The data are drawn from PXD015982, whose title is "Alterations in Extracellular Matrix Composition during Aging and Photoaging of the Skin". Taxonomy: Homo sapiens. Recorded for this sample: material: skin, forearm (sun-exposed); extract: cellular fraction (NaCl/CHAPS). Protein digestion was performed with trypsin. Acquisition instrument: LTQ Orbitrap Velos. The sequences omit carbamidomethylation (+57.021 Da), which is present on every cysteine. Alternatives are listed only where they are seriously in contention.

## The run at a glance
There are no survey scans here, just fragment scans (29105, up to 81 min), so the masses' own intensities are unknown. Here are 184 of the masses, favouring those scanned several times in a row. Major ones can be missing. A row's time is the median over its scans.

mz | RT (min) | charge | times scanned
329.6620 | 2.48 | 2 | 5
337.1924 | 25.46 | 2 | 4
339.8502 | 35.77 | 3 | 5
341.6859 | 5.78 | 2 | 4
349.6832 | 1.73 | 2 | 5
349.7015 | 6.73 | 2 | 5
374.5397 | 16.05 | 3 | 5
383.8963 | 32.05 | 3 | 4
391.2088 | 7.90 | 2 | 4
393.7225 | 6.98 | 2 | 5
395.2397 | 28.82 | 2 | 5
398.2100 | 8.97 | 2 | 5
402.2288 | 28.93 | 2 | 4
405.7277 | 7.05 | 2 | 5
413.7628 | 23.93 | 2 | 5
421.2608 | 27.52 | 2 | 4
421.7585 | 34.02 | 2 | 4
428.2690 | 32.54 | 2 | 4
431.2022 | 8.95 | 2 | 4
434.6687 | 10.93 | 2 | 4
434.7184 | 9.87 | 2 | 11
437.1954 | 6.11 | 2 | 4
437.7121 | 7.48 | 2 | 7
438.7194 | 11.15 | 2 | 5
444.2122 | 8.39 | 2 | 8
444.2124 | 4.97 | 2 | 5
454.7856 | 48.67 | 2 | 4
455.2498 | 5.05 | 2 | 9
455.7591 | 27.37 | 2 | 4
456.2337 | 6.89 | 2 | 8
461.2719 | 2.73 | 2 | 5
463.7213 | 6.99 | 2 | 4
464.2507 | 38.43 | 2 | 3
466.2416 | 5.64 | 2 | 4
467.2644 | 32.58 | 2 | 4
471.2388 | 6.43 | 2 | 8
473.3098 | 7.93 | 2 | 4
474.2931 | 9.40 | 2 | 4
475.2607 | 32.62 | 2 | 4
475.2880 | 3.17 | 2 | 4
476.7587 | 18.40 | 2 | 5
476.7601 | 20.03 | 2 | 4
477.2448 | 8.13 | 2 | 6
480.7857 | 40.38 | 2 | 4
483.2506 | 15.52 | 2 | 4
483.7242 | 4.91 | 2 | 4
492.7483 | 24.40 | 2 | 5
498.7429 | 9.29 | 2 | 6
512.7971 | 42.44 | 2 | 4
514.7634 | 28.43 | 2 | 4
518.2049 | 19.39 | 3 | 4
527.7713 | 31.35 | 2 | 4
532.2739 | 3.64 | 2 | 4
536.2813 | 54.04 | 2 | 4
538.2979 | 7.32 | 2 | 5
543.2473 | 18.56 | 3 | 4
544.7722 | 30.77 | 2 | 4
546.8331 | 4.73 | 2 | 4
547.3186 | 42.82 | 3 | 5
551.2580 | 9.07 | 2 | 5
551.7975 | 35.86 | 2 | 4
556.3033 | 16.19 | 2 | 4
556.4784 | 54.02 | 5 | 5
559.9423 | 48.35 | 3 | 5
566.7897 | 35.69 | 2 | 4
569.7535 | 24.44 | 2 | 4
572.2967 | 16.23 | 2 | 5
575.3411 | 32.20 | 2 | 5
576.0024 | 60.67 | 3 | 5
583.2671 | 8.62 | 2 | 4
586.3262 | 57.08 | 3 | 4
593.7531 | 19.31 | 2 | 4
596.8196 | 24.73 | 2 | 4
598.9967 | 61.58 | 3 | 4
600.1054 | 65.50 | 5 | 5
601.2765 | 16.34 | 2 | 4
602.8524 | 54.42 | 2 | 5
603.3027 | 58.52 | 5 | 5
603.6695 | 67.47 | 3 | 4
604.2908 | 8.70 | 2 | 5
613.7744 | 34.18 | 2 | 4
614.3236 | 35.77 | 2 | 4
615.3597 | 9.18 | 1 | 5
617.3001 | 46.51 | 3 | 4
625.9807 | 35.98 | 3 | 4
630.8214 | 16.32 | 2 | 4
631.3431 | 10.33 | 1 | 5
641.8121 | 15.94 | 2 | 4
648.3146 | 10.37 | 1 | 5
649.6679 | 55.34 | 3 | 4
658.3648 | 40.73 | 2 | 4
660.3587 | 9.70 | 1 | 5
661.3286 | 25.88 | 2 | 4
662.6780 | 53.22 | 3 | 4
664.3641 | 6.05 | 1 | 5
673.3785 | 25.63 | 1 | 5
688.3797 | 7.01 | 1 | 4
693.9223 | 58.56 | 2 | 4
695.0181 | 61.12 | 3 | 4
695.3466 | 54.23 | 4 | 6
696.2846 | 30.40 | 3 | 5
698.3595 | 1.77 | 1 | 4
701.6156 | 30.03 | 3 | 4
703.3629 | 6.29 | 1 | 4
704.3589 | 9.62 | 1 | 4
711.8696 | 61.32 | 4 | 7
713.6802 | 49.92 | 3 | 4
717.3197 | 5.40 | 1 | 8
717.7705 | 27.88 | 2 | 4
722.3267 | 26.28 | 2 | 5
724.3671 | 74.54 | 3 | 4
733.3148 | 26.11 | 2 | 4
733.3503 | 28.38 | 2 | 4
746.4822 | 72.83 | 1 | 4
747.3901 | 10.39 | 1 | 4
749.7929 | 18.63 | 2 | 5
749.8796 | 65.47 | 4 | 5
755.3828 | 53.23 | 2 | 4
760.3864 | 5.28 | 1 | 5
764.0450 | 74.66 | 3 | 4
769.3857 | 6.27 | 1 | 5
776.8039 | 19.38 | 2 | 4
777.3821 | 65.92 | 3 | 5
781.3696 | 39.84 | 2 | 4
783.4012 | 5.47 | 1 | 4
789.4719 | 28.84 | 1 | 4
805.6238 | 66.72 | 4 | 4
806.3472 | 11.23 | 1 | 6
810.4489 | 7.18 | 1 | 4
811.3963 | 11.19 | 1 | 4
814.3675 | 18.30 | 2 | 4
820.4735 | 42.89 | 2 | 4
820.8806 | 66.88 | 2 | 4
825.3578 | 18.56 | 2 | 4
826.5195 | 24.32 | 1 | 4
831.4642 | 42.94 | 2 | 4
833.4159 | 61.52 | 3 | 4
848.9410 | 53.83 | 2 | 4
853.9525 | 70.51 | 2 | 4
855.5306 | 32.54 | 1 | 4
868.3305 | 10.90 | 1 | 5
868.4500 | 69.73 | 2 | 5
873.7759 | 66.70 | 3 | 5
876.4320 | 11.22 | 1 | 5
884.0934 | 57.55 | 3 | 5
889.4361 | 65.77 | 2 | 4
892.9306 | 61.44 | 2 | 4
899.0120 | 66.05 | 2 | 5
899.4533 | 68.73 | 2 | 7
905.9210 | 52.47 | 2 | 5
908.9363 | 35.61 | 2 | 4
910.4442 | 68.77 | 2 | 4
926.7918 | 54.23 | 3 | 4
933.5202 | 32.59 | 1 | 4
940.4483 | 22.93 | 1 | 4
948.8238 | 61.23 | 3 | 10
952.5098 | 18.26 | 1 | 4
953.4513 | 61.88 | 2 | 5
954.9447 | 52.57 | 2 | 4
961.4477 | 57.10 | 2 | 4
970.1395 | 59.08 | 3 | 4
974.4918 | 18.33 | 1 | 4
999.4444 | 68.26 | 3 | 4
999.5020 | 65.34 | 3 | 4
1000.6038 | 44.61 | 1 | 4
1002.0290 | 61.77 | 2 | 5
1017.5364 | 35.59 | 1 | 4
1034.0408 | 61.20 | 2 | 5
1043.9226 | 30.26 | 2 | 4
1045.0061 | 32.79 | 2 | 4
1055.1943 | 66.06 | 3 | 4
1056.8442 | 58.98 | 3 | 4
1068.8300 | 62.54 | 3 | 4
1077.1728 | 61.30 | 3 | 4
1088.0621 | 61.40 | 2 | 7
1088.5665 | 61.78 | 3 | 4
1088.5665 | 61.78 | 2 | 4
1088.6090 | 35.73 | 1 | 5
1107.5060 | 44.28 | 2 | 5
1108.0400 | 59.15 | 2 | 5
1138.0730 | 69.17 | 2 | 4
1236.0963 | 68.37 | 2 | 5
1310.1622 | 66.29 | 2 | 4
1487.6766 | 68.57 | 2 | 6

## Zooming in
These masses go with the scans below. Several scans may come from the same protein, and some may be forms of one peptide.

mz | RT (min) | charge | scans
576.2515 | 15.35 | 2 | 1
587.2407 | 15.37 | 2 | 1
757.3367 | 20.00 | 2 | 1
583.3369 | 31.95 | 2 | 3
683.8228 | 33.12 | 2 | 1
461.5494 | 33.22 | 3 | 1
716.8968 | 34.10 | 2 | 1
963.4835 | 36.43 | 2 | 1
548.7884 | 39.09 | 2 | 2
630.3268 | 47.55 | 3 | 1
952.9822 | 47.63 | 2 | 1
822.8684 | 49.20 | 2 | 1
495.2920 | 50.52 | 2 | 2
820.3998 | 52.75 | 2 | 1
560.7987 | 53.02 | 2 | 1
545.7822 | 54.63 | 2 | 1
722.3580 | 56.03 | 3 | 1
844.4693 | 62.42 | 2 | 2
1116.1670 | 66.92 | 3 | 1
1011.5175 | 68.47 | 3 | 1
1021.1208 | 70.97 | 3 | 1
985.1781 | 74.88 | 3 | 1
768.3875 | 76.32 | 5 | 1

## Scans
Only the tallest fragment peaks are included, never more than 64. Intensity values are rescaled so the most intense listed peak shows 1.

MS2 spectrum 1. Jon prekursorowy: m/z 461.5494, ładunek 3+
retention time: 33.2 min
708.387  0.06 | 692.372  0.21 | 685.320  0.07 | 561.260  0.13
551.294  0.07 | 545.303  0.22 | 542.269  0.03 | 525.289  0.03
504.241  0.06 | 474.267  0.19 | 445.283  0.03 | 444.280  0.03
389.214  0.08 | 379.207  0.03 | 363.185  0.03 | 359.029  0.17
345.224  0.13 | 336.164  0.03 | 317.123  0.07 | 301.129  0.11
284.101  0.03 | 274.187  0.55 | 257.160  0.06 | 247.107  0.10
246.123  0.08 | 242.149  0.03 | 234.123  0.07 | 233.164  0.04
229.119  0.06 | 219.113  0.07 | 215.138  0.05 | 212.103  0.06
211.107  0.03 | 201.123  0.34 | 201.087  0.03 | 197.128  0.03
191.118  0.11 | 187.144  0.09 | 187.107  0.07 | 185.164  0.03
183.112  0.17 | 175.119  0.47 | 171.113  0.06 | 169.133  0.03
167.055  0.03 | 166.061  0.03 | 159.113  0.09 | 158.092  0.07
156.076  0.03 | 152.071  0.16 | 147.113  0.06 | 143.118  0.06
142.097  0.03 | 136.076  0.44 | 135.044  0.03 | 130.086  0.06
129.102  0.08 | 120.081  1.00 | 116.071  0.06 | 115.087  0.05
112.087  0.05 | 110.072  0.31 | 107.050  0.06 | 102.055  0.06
Fragment annotation: no assignments
Likeliest peptide: not identified

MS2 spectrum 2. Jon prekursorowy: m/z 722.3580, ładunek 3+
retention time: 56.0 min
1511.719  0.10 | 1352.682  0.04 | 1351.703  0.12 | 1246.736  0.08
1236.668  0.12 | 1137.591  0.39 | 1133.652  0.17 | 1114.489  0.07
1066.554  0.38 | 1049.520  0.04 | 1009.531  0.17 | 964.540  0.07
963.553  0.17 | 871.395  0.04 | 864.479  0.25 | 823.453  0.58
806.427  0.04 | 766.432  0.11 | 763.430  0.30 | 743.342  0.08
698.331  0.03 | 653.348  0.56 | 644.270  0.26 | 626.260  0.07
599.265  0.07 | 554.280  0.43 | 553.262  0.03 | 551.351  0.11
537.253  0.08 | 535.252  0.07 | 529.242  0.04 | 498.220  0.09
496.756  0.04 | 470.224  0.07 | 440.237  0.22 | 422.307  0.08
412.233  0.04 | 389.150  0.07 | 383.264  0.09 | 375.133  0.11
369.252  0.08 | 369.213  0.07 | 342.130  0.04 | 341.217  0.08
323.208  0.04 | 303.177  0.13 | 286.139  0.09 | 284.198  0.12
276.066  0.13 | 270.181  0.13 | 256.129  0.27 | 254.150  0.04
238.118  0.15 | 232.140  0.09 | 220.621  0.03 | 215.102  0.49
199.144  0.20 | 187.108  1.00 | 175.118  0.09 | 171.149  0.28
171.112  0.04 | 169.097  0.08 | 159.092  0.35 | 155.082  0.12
Fragment annotation:
- y1, 175.118
- y2, 232.140
- y3, 303.177
- y4, 440.237
- y4 2+, 220.621
- y5, 554.280
- y6, 653.348
- y7, 766.432
- y8, 823.453
- y8 2+, 412.233
- y9, 1009.531
- y10, 1066.554
- y11, 1137.591
- y12, 1236.668
- y14, 1511.719
- b2, 215.102
- b3, 286.139
- y5-NH3, 537.253
- y8-NH3, 806.427
- y9-NH3 2+, 496.756
- y10-NH3, 1049.520
- a2, 187.108
- PG internal, 155.082
- AP internal, 169.097
- VA internal, 171.112
- PGT-H2O internal, 238.118
- PGT internal, 256.129
- GIV internal, 270.181
- CD internal, 276.066
- PGTL internal, 369.213
- CDV internal, 375.133
- LCD internal, 389.150
- PGTLC internal, 529.242
- PGTLCD internal, 644.270
- W immonium, 159.092
Likeliest peptide: DVAPGTLCDVAGWGIVNHAGR (very high, 99%)
Protein: Complement factor D (CFD, P00746)

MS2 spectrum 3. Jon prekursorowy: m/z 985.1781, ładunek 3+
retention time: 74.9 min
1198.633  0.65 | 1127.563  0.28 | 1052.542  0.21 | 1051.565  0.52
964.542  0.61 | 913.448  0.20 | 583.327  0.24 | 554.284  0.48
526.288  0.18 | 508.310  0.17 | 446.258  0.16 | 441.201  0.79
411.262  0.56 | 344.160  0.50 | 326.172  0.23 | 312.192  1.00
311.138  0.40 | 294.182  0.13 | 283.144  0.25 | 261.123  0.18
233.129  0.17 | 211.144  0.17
Fragment annotation:
- y4, 446.258
- y5, 583.327
- y8, 913.448
- y10, 1127.563
- b3, 312.192
- b4, 411.262
- b5, 508.310
- b9, 964.542
- b3-H2O, 294.182
- PI internal, 211.144
- PY-CO internal, 233.129
- PY internal, 261.123
- PVE internal, 326.172
- PVED internal, 441.201
- PVEDL internal, 554.284
Likeliest peptide: TPIVPVEDLPYTLSMVATIDSQHGIEK (high, 90%)
Protein: von Willebrand factor A domain-containing protein 5A (VWA5A, O00534)

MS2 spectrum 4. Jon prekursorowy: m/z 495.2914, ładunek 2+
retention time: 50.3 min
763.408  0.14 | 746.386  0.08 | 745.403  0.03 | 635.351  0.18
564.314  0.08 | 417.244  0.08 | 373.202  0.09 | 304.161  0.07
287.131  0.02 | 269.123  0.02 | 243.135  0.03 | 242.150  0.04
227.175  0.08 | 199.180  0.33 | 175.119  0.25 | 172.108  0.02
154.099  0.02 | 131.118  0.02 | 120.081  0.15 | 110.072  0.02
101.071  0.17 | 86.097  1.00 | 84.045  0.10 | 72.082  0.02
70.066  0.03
Fragment annotation:
- y1, 175.119
- y2, 304.161
- y3, 417.244
- y4, 564.314
- y5, 635.351
- y6, 763.408
- b2, 227.175
- y2-NH3, 287.131
- y6-H2O, 745.403
- y6-NH3, 746.386
- y6-H2O 2+, 373.202
- a2, 199.180
- LQ internal, 242.150
- LE internal, 243.135
- E-H2O immonium, 84.045
- L/I immonium, 86.097
- Q immonium, 101.071
- F immonium, 120.081
Likeliest peptide: LLQAFLER (very high, 99%)
Protein: Exportin-2 (CSE1L, P55060)

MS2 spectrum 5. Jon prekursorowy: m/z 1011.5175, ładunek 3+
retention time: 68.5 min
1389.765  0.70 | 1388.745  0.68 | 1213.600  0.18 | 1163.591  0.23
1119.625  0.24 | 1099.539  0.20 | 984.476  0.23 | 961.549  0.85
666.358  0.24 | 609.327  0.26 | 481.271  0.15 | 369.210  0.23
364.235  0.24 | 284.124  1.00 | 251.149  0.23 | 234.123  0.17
Fragment annotation:
- y5, 609.327
- y6, 666.358
- y9, 961.549
- y9 2+, 481.271
- y11, 1119.625
- y14, 1388.745
- b2, 251.149
- b3, 364.235
- b9, 984.476
Likeliest peptide: IHLSFDVDGLDPSFTPATGTPVVGGLTYR (high, 90%)
Protein: Arginase-1 (ARG1, P05089)

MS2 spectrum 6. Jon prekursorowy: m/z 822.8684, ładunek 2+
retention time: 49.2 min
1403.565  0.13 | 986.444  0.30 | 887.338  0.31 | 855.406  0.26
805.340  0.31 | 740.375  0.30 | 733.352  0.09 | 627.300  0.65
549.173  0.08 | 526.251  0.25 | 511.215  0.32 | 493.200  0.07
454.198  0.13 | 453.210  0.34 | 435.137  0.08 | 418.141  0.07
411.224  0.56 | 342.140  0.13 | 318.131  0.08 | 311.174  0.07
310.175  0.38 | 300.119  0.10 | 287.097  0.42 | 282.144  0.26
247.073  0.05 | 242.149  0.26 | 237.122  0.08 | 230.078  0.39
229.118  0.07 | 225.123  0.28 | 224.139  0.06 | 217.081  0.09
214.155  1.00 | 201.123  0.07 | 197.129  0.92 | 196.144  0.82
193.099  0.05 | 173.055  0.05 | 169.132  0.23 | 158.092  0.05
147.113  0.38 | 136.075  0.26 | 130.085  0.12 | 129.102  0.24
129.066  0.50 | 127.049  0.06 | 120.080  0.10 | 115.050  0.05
Fragment annotation:
- y1, 147.113
- y2, 310.175
- y3, 411.224
- y4, 526.251
- y5, 627.300
- y6, 740.375
- y7, 855.406
- y8, 986.444
- y13, 1403.565
- b2, 242.149
- y1-H2O, 129.102
- y1-NH3, 130.085
- b2-H2O, 224.139
- b2-NH3, 225.123
- b3-NH3, 282.144
- b5-H2O, 453.210
- b5-NH3, 454.198
- b6-NH3, 511.215
- b9-H2O, 887.338
- a2, 214.155
- GG internal, 115.050
- GD internal, 173.055
- DI-CO internal, 201.123
- TD internal, 217.081
- DI internal, 229.118
- GGD internal, 230.078
- MD internal, 247.073
- GGDG internal, 287.097
- TDT-H2O internal, 300.119
- TDT internal, 318.131
- DGMM internal, 435.137
- Y immonium, 136.075
Likeliest peptide: QIGGDGMMDITDTYK (very high, 99%)
Protein: Coagulation factor XIII A chain (F13A1, P00488)

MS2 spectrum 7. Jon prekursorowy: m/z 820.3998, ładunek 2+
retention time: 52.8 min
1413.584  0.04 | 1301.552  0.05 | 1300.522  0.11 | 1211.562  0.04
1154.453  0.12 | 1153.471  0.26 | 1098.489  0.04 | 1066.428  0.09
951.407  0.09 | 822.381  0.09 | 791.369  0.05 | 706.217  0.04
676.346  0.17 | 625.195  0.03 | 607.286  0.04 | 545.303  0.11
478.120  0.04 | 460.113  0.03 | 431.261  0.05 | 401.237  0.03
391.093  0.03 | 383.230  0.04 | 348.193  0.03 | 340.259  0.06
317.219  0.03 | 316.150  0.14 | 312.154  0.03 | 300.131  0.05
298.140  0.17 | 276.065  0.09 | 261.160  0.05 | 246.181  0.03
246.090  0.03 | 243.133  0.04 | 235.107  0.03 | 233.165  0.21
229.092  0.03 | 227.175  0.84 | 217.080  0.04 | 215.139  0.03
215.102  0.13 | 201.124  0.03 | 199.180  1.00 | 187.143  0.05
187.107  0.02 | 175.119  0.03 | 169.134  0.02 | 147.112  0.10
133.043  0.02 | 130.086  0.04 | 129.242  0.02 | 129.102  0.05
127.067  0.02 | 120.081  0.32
Fragment annotation:
- y1, 147.112
- y2, 246.181
- y3, 317.219
- y4, 431.261
- y5, 545.303
- y6, 676.346
- y7, 791.369
- y8, 951.407
- y9, 1066.428
- y10, 1153.471
- y11, 1300.522
- b2, 227.175
- b3, 340.259
- y1-H2O, 129.102
- y1-NH3, 130.086
- a2, 199.180
- NN internal, 229.092
- IF-CO internal, 233.165
- FS internal, 235.107
- MN internal, 246.090
- IF internal, 261.160
- DC internal, 276.065
- NNA internal, 300.131
- IFS internal, 348.193
- DCD internal, 391.093
- SDCD internal, 478.120
- F immonium, 120.081
- C(cam) immonium, 133.043
Likeliest peptide: LIIFSDCDMNNAVK (high, 90%)
Protein: 4-trimethylaminobutyraldehyde dehydrogenase (ALDH9A1, P49189)

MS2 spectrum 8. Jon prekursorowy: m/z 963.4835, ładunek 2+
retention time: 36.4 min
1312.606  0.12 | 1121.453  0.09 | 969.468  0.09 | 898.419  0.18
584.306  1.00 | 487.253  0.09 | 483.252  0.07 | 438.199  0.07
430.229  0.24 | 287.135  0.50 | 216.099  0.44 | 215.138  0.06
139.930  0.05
Fragment annotation:
- y4, 430.229
- y5, 487.253
- y6, 584.306
- y9, 898.419
- y10, 969.468
- y14, 1312.606
- b2, 216.099
- b3, 287.135
- b5-H2O, 483.252
- IT internal, 215.138
- PGPGE internal, 438.199
Likeliest peptide: TNAITLGSAQAGQEPGPGEK (high, 90%)
Protein: Ras-related protein Rab-25 (RAB25, P57735)

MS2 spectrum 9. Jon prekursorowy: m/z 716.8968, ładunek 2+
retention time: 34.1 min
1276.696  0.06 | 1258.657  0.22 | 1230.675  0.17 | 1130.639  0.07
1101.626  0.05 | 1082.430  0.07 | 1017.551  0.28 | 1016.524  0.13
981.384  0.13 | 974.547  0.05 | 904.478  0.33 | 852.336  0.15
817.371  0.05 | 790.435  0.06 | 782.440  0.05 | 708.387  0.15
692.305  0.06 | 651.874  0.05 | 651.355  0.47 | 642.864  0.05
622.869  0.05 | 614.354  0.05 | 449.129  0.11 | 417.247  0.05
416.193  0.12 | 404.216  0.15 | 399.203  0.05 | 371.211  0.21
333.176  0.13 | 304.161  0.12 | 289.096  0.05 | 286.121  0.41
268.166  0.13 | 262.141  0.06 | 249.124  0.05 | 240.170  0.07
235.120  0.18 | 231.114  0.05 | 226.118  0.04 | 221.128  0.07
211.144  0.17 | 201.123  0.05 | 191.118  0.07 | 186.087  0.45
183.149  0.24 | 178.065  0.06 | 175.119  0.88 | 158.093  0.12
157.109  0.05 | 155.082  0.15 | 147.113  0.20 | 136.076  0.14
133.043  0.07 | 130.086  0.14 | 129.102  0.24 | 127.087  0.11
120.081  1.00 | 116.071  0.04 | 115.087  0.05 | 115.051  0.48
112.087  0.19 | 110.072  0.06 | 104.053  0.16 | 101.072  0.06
Fragment annotation:
- y1, 175.119
- y2, 304.161
- y3, 417.247
- y5, 651.355
- y10 2+, 622.869
- b3, 286.121
- b4, 399.203
- b7, 782.440
- b11, 1258.657
- y1-H2O, 157.109
- y1-NH3, 158.093
- y6-NH3, 790.435
- y7-NH3, 904.478
- y8-NH3, 1017.551
- y9-NH3, 1130.639
- y10-NH3 2+, 614.354
- y11-NH3 2+, 642.864
- a4, 371.211
- a11, 1230.675
- precursor-NH3 2+, 708.387
- GPL internal, 268.166
- M immonium, 104.053
- H immonium, 110.072
- R-NH3 immonium, 112.087
Likeliest peptide: MGPLINRPHLER (very high, 99%)
Protein: 4-trimethylaminobutyraldehyde dehydrogenase (ALDH9A1, P49189)

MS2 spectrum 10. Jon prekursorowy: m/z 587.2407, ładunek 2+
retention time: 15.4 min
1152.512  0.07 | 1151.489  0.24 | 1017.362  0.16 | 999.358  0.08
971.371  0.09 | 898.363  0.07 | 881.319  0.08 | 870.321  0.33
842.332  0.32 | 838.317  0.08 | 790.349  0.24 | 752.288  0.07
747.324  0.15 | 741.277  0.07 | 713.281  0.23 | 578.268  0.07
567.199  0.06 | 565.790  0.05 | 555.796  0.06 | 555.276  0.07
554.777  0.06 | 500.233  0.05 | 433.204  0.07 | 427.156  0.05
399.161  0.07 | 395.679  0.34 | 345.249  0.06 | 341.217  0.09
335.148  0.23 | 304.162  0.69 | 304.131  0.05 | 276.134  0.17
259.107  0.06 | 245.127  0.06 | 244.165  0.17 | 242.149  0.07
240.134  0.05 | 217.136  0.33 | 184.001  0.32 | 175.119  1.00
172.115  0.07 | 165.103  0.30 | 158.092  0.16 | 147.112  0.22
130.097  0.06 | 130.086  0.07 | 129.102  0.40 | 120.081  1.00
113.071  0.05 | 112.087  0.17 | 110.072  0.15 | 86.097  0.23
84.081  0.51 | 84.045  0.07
Fragment annotation:
- y1, 175.119
- y2, 304.162
- y3, 433.204
- y6, 747.324
- y7, 898.363
- b2, 276.134
- b3, 427.156
- b6, 741.277
- b7, 870.321
- b8, 999.358
- y1-NH3, 158.092
- y7-NH3, 881.319
- b2-NH3, 259.107
- a3, 399.161
- a6, 713.281
- a7, 842.332
- a8, 971.371
- E-H2O immonium, 84.045
- R-NH3 immonium, 112.087
- F immonium, 120.081
Likeliest peptide: FQEGQEEER and a sodium ion in place of a proton (+21.982 Da), position not fixed by the fragments (high, 90%)
Protein: Coagulation factor XIII A chain (F13A1, P00488)

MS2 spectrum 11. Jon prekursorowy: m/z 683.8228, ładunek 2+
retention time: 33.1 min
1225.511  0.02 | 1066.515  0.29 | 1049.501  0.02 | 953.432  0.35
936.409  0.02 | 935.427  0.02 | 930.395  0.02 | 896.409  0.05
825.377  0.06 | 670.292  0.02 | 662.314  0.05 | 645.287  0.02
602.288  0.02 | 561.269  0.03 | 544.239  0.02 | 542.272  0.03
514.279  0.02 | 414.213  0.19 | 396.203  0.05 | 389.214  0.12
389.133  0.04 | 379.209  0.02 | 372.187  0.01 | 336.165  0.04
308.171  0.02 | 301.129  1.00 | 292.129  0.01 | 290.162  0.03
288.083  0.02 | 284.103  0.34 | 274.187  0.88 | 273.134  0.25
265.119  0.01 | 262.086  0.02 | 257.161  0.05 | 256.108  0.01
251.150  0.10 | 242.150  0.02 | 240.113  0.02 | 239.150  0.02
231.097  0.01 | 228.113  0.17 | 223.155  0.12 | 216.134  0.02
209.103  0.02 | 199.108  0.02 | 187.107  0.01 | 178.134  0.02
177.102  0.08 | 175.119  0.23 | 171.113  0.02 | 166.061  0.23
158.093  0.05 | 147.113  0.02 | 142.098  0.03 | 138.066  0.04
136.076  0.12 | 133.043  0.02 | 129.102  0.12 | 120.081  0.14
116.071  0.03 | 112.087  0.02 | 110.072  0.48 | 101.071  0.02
Fragment annotation:
- y1, 175.119
- y2, 274.187
- y3, 389.214
- y6, 662.314
- y7, 825.377
- y8, 896.409
- y9, 953.432
- y10, 1066.515
- y11 2+, 602.288
- b2, 301.129
- b3, 414.213
- b5, 542.272
- y1-NH3, 158.093
- y2-NH3, 257.161
- y3-NH3, 372.187
- y5-NH3, 544.239
- y6-NH3, 645.287
- y9-H2O, 935.427
- y9-NH3, 936.409
- b3-H2O, 396.203
- a2, 273.134
- a5, 514.279
- LG internal, 171.113
- HL-CO internal, 223.155
- LGA internal, 242.150
- HL internal, 251.150
- YT internal, 265.119
- GDD internal, 288.083
- GAY internal, 292.129
- HLG internal, 308.171
- HLGA internal, 379.209
- TGDD internal, 389.133
- H immonium, 110.072
- R-NH3 immonium, 112.087
- Y immonium, 136.076
Likeliest peptide: YHLGAYTGDDVR (very high, 99%)
Protein: Tryptase beta-2 (TPSB2, P20231) (or a close relative)

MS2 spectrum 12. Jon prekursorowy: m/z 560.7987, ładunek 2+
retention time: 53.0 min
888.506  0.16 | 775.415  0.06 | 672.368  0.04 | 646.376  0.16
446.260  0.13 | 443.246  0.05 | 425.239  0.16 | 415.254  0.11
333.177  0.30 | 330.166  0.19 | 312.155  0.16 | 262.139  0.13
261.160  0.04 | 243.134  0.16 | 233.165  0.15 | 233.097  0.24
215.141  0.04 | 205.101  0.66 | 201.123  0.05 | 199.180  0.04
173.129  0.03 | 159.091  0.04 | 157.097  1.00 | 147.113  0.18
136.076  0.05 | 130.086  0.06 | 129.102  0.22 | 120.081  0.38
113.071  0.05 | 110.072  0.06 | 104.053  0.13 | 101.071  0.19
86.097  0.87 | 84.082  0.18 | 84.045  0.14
Fragment annotation:
- y1, 147.113
- y2, 262.139
- y3, 333.177
- y4, 446.260
- y6, 646.376
- y7, 775.415
- y8, 888.506
- b2, 233.097
- y1-H2O, 129.102
- y1-NH3, 130.086
- a2, 205.101
- SL-CO internal, 173.129
- SL internal, 201.123
- LE-CO internal, 215.141
- LE internal, 243.134
- LES-H2O internal, 312.155
- LES internal, 330.166
- LESL internal, 443.246
- E-H2O immonium, 84.045
- K-NH3 immonium, 84.082
- L/I immonium, 86.097
- M immonium, 104.053
Likeliest peptide: TMLESLIADK (very high, 99%)
Protein: Cytoplasmic FMR1-interacting protein 1 (CYFIP1, Q7L576) (or a close relative)

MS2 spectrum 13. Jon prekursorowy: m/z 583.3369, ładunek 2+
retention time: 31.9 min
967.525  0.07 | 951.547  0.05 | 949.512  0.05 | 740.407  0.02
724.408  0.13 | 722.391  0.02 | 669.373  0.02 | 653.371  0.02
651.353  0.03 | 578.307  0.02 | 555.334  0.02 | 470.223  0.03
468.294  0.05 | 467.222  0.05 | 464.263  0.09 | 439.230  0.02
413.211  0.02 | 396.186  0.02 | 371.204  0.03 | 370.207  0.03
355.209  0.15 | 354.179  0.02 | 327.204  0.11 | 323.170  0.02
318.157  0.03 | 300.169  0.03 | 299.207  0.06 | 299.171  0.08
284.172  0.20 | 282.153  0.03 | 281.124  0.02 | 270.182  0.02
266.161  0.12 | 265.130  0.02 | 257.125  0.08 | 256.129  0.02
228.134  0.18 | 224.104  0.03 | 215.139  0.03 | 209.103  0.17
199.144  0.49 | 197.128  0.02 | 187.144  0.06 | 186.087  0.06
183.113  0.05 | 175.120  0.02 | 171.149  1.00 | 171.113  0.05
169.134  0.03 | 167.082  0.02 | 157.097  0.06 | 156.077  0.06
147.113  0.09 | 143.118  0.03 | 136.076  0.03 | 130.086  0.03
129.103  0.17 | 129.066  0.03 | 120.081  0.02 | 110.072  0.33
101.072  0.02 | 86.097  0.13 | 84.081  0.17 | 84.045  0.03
Fragment annotation:
- y1, 147.113
- y2, 300.169
- y3, 371.204
- y5, 555.334
- y6, 669.373
- y7, 740.407
- y10, 967.525
- b2, 199.144
- b3, 270.182
- b4, 327.204
- y1-H2O, 129.103
- y1-NH3, 130.086
- y3-NH3, 354.179
- a2, 171.149
- a4, 299.207
- AG-CO internal, 101.072
- AG internal, 129.066
- VA-CO internal, 143.118
- GV internal, 157.097
- VA internal, 171.113
- AN internal, 186.087
- VAG internal, 228.134
- ANA internal, 257.125
- NAL internal, 299.171
- ANAL internal, 370.207
- K-NH3 immonium, 84.081
- L/I immonium, 86.097
- H immonium, 110.072
Likeliest peptide: VVAGVANALAH[+15.9949]K (very low, 25%); else other (moderate, 75%)
Protein: Hemoglobin subunit beta (HBB, P68871) (or a close relative), if the peptide is right

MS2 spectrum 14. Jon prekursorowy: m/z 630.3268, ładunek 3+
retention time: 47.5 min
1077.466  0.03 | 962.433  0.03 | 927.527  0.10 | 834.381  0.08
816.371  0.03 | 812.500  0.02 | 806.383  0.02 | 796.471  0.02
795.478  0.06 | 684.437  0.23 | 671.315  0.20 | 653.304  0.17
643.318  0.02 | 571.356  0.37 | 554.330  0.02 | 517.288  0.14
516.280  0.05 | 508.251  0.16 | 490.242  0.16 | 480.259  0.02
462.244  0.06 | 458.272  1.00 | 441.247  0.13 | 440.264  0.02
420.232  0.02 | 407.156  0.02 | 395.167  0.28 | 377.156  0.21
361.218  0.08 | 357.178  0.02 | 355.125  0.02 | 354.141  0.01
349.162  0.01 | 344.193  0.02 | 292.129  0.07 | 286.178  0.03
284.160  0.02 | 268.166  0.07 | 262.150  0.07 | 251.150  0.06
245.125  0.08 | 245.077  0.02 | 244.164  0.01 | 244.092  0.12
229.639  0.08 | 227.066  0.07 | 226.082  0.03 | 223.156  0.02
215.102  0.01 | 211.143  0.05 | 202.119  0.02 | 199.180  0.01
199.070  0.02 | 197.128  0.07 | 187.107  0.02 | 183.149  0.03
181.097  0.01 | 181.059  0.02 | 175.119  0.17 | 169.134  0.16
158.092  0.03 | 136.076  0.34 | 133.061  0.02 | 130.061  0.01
Fragment annotation:
- y1, 175.119
- y2, 262.150
- y3, 361.218
- y4, 458.272
- y4 2+, 229.639
- y5, 571.356
- y5 2+, 286.178
- y6, 684.437
- y7, 812.500
- y8, 927.527
- b3, 395.167
- b4, 508.251
- b5, 671.315
- b6, 834.381
- b7, 962.433
- b8, 1077.466
- y1-NH3, 158.092
- y2-NH3, 245.125
- y3-NH3, 344.193
- y4-H2O, 440.264
- y4-NH3, 441.247
- y5-NH3, 554.330
- y7-NH3, 795.478
- b3-H2O, 377.156
- b4-H2O, 490.242
- b5-H2O, 653.304
- b6-H2O, 816.371
- a4, 480.259
- a5, 643.318
- a6, 806.383
- PV-CO internal, 169.134
- LP-CO internal, 183.149
- VS internal, 187.107
- PV internal, 197.128
- LP internal, 211.143
- HL-CO internal, 223.156
- QD internal, 244.092
- HL internal, 251.150
- PVS internal, 284.160
- YQ internal, 292.129
- DQL internal, 357.178
- YQD internal, 407.156
- Y immonium, 136.076
Likeliest peptide: EQHLYYQDQLLPVSR (very high, 99%)
Protein: Tryptase beta-2 (TPSB2, P20231) (or a close relative)

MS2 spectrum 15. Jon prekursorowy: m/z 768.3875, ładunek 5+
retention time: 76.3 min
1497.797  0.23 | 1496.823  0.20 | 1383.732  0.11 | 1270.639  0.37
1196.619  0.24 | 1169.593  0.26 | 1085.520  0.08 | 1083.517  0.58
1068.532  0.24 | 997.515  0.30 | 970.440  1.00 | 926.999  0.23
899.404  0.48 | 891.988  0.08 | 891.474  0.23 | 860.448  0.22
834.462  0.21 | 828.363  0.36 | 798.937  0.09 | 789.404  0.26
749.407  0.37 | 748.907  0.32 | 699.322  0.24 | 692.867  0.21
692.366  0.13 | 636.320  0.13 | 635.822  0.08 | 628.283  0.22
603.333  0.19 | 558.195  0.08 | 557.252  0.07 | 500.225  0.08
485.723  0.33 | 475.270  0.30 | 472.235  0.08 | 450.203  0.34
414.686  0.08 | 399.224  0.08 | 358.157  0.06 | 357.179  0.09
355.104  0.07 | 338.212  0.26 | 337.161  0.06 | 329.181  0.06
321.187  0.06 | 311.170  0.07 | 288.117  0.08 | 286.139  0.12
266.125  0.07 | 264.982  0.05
Fragment annotation:
- y3, 338.212
- y4, 475.270
- y5, 603.333
- y6, 789.404
- y7, 860.448
- y8, 997.515
- y9, 1068.532
- y10, 1169.593
- y11, 1270.639
- y11 2+, 635.822
- y12, 1383.732
- y12 2+, 692.366
- y13, 1496.823
- y13 2+, 748.907
- y16 2+, 891.474
- y17 2+, 926.999
- b4, 337.161
- b5, 500.225
- b6, 628.283
- b7, 699.322
- b8, 828.363
- b8 2+, 414.686
- b9, 899.404
- b9 2+, 450.203
- b10, 970.440
- b10 2+, 485.723
- b11, 1083.517
- b12, 1196.619
- y3-NH3, 321.187
- QH internal, 266.125
- DAV internal, 286.139
- TAD internal, 288.117
- ADAV internal, 357.179
- DAVL internal, 399.224
- y12 2+ M+1, 692.867
- y13 2+ M+1, 749.407
Likeliest peptide: AAGHYQAEAALLQCTADTLADAVLITTAHAWQHQGK[+6.0201] (very high, 99%)
Protein: Beta-galactosidase (lacZ, P00722, Escherichia coli)

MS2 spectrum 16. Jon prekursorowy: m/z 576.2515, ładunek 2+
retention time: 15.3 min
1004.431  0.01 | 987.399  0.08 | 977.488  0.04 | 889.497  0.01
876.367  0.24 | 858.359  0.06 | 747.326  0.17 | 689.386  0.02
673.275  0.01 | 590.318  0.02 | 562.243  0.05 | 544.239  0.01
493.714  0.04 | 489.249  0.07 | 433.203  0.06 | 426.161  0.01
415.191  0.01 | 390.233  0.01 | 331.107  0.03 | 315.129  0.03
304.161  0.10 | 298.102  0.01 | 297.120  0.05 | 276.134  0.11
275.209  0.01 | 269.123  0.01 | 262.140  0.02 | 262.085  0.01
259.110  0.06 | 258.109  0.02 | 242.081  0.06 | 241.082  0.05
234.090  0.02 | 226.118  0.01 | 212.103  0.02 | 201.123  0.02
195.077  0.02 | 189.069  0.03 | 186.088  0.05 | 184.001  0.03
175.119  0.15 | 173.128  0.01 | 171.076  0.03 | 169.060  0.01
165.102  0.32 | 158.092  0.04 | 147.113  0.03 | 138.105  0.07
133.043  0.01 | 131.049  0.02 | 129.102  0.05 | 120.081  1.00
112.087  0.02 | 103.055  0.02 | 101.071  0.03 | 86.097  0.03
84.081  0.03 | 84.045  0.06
Compared with scan 10, this peptide measures about 21.98 Da lighter. Shared peaks include scan 10's b2, y1, y2, y3 and y6. Moved by the same mass: scan 10's y7 to 876.367.
Fragment annotation:
- y1, 175.119
- y2, 304.161
- y3, 433.203
- y4, 562.243
- y6, 747.326
- y7, 876.367
- y8, 1004.431
- b2, 276.134
- y1-NH3, 158.092
- y3-H2O, 415.191
- y4-H2O, 544.239
- y5-NH3, 673.275
- y7-H2O, 858.359
- y8-NH3, 987.399
- y8-H2O 2+, 493.714
- b2-NH3, 259.110
- GQ internal, 186.088
- QE internal, 258.109
- QEG-H2O internal, 297.120
- QEG internal, 315.129
- E-H2O immonium, 84.045
- Q immonium, 101.071
- R-NH3 immonium, 112.087
- F immonium, 120.081
Likeliest peptide: FQEGQEEER (very high, 99%)
Protein: Coagulation factor XIII A chain (F13A1, P00488)

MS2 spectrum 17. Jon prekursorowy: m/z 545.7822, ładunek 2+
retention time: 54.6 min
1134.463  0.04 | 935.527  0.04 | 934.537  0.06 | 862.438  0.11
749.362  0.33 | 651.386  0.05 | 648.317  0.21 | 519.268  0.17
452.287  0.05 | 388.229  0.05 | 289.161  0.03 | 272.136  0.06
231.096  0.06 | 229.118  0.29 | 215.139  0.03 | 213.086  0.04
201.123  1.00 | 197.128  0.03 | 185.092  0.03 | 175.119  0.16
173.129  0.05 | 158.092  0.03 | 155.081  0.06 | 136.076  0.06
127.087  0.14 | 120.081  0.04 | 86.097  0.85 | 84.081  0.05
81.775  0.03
Fragment annotation:
- y1, 175.119
- y2, 289.161
- y3, 388.229
- y4, 519.268
- y5, 648.317
- y6, 749.362
- y7, 862.438
- b2, 229.118
- y1-NH3, 158.092
- y2-NH3, 272.136
- a2, 201.123
- LT-H2O internal, 197.128
- TE-H2O internal, 213.086
- LT internal, 215.139
- TE internal, 231.096
- L/I immonium, 86.097
Likeliest peptide: DLLTEMVNR (very high, 99%)
Protein: Exportin-2 (CSE1L, P55060)

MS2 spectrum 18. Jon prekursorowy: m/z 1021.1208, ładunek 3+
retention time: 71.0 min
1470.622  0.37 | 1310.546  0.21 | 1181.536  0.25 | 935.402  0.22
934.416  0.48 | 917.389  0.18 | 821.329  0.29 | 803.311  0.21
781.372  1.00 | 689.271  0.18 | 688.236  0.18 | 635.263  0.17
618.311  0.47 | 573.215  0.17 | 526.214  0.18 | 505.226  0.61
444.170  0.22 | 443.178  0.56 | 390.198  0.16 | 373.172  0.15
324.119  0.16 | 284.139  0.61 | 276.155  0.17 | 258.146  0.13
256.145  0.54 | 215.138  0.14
Fragment annotation:
- y2, 276.155
- y3, 390.198
- y4, 505.226
- y5, 618.311
- y6, 781.372
- y10, 1181.536
- y12, 1470.622
- b7, 821.329
- b8, 934.416
- y2-H2O, 258.146
- y3-NH3, 373.172
- b3-NH3, 324.119
- b7-H2O, 803.311
- b8-NH3, 917.389
- PW-CO internal, 256.145
- PW internal, 284.139
- PETD internal, 443.178
- PWC internal, 444.170
- PWCE internal, 573.215
- PWCED internal, 688.236
Likeliest peptide: NPETDTYILFNPWCEDDAVYLDNEK (high, 90%)
Protein: Coagulation factor XIII A chain (F13A1, P00488)

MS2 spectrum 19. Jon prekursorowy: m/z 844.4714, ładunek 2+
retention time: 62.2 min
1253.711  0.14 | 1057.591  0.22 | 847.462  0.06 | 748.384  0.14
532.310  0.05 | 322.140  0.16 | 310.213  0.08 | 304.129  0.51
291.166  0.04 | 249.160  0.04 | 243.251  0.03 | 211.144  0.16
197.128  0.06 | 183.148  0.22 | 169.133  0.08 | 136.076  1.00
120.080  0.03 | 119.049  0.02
Fragment annotation:
- y3, 291.166
- y5, 532.310
- y7, 748.384
- y8, 847.462
- y10, 1057.591
- y12, 1253.711
- b3, 322.140
- b3-H2O, 304.129
- PV-CO internal, 169.133
- IP-CO internal, 183.148
- PV internal, 197.128
- IP internal, 211.144
- IPV internal, 310.213
- Y immonium, 136.076
Likeliest peptide: GTYIPVPIVSELQSGK (high, 90%)
Protein: Coagulation factor XIII A chain (F13A1, P00488)

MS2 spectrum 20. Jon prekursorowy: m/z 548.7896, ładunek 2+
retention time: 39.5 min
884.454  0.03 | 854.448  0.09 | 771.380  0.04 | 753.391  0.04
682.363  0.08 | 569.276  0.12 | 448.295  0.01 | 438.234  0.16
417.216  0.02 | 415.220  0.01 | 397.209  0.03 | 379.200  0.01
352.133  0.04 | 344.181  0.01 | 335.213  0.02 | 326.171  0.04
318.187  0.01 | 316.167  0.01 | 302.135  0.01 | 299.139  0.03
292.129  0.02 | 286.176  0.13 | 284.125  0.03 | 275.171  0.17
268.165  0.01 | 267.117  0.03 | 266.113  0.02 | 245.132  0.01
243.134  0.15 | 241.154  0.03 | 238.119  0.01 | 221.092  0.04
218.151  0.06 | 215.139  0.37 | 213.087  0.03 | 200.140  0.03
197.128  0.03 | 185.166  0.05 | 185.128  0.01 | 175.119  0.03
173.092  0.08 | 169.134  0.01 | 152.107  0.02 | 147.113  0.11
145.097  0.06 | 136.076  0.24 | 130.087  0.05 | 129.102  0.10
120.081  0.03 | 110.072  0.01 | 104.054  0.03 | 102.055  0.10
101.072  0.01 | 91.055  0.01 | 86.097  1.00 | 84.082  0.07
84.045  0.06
Fragment annotation:
- y1, 147.113
- y2, 218.151
- y3, 275.171
- y4, 438.234
- y5, 569.276
- y6, 682.363
- y7, 753.391
- y8, 854.448
- b2, 243.134
- b3, 344.181
- b4, 415.220
- y1-H2O, 129.102
- y1-NH3, 130.087
- y2-H2O, 200.140
- b3-H2O, 326.171
- b4-H2O, 397.209
- a2, 215.139
- TA-CO internal, 145.097
- TA internal, 173.092
- AL internal, 185.128
- YG internal, 221.092
- LM internal, 245.132
- TAL-H2O internal, 268.165
- ETA-H2O internal, 284.125
- TAL internal, 286.176
- YGA internal, 292.129
- ETA internal, 302.135
- ALM internal, 316.167
- MYG internal, 352.133
- TALM internal, 417.216
- E-H2O immonium, 84.045
- K-NH3 immonium, 84.082
- L/I immonium, 86.097
- E immonium, 102.055
- M immonium, 104.054
- Y immonium, 136.076
Likeliest peptide: LETALMYGAK (very high, 99%)
Protein: Coagulation factor XIII A chain (F13A1, P00488)

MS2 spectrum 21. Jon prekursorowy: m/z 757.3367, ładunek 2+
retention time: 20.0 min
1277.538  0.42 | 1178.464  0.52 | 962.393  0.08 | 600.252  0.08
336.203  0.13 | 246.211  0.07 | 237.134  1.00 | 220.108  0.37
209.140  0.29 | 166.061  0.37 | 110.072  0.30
Fragment annotation:
- y8, 962.393
- y10, 1178.464
- y11, 1277.538
- b2, 237.134
- b3, 336.203
- y5-NH3, 600.252
- a2, 209.140
- H immonium, 110.072
Likeliest peptide: VHVSEACNPNACR (high, 90%)
Protein: Filamin-C (FLNC, Q14315)

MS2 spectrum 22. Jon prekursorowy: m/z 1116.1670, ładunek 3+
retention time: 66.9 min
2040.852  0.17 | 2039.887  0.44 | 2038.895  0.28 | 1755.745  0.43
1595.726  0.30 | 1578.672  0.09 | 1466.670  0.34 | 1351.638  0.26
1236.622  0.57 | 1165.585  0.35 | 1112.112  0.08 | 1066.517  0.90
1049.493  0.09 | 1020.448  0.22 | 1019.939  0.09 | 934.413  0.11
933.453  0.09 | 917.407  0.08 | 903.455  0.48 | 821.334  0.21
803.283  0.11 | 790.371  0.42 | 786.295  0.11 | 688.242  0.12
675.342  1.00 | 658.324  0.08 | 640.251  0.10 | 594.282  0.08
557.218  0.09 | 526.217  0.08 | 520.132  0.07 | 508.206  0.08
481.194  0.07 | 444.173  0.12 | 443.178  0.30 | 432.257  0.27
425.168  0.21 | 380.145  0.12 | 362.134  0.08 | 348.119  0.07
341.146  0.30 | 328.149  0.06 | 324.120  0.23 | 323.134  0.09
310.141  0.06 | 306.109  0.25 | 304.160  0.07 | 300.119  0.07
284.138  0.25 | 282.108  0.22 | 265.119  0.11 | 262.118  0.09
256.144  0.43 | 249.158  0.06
Relative to scan 18, the neutral mass is about 285.14 Da heavier. Shared peaks include scan 18's b7 and b8. Moved by the same mass: scan 18's y3 to 675.342 (y5 here), y4 to 790.371 (y6 here), y5 to 903.455 (y7 here), y6 to 1066.517 (y8 here), y10 to 1466.670 (y12 here).
Fragment annotation:
- y2, 304.160
- y3, 432.257
- y5, 675.342
- y6, 790.371
- y7, 903.455
- y8, 1066.517
- y9, 1165.585
- y10, 1236.622
- y11, 1351.638
- y12, 1466.670
- y13, 1595.726
- y14, 1755.745
- y16, 2038.895
- y16 2+, 1019.939
- b3, 341.146
- b5, 557.218
- b7, 821.334
- b8, 934.413
- y5-NH3, 658.324
- y8-NH3, 1049.493
- y13-NH3, 1578.672
- b3-H2O, 323.134
- b3-NH3, 324.120
- b4-NH3, 425.168
- b6-H2O, 640.251
- PW-CO internal, 256.144
- FN internal, 262.118
- TY internal, 265.119
- PW internal, 284.138
- PET-H2O internal, 310.141
- PET internal, 328.149
- DTY-H2O internal, 362.134
- DTY internal, 380.145
- PETD internal, 443.178
- PWC internal, 444.173
- TDTY internal, 481.194
- CEDD internal, 520.132
- PWCED internal, 688.242
- y16 M+1, 2039.887
Likeliest peptide: NPETDTYILFNPWCEDDAVYLDNEKER (very high, 99%)
Protein: Coagulation factor XIII A chain (F13A1, P00488)

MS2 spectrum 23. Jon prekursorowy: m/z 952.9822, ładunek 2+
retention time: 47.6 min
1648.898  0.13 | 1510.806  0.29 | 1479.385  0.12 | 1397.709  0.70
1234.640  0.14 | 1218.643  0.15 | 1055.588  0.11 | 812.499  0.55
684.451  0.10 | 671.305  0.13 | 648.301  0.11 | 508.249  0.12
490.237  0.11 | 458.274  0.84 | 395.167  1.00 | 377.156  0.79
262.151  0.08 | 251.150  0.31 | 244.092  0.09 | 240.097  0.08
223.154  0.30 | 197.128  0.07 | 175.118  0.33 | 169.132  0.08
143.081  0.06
Fragment annotation: no assignments
Likeliest peptide: no confident match

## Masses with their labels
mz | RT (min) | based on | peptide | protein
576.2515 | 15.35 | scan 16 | FQEGQEEER | F13A1
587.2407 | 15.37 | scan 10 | FQEGQEEER with a sodium ion in place of a proton (+21.982 Da) (unlocalised) | F13A1
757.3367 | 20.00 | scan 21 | VHVSEACNPNACR | FLNC
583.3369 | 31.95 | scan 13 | VVAGVANALAH[+15.9949]K (only a guess) | HBB (or a close relative), if the peptide is right
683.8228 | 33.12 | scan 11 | YHLGAYTGDDVR | TPSB2 (or a close relative)
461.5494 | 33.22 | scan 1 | unlabelled | -
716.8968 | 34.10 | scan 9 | MGPLINRPHLER | ALDH9A1
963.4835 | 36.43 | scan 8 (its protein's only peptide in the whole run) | TNAITLGSAQAGQEPGPGEK | RAB25 (rests on one peptide)
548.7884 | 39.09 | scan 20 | LETALMYGAK | F13A1
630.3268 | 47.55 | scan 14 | EQHLYYQDQLLPVSR | TPSB2 (or a close relative)
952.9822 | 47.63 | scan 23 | unlabelled | -
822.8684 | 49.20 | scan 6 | QIGGDGMMDITDTYK | F13A1
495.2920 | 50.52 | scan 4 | LLQAFLER | CSE1L
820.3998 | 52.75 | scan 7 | LIIFSDCDMNNAVK | ALDH9A1
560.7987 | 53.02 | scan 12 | TMLESLIADK | CYFIP1 (or a close relative)
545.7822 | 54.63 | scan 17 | DLLTEMVNR | CSE1L
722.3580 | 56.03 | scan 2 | DVAPGTLCDVAGWGIVNHAGR | CFD
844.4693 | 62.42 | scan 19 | GTYIPVPIVSELQSGK | F13A1
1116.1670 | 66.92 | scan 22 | NPETDTYILFNPWCEDDAVYLDNEKER | F13A1
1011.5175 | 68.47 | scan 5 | IHLSFDVDGLDPSFTPATGTPVVGGLTYR | ARG1
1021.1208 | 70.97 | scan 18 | NPETDTYILFNPWCEDDAVYLDNEK | F13A1
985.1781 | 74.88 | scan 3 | TPIVPVEDLPYTLSMVATIDSQHGIEK | VWA5A
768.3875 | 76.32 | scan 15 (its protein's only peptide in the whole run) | AAGHYQAEAALLQCTADTLADAVLITTAHAWQHQGK[+6.0201] | lacZ (rests on one peptide)

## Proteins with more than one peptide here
- Scans 4 and 17: 2 peptides of Exportin-2 (CSE1L, P55060). These scans cover residues 129-137 and 707-714 of its 971 residues.
- Scans 6, 10, 16, 18, 19, 20 and 22: 6 peptides of Coagulation factor XIII A chain (F13A1, P00488). These scans cover residues 115-130, 176-202, 469-492 and 495-504 of its 732 residues.
- Scans 7 and 9: 2 peptides of 4-trimethylaminobutyraldehyde dehydrogenase (ALDH9A1, P49189). These scans cover residues 261-274 and 327-338 of its 494 residues.
- Scans 11 and 14: 2 peptides of Tryptase beta-2 (TPSB2, P20231). These scans cover residues 92-106 and 192-203 of its 275 residues. Each could also come from a close relative.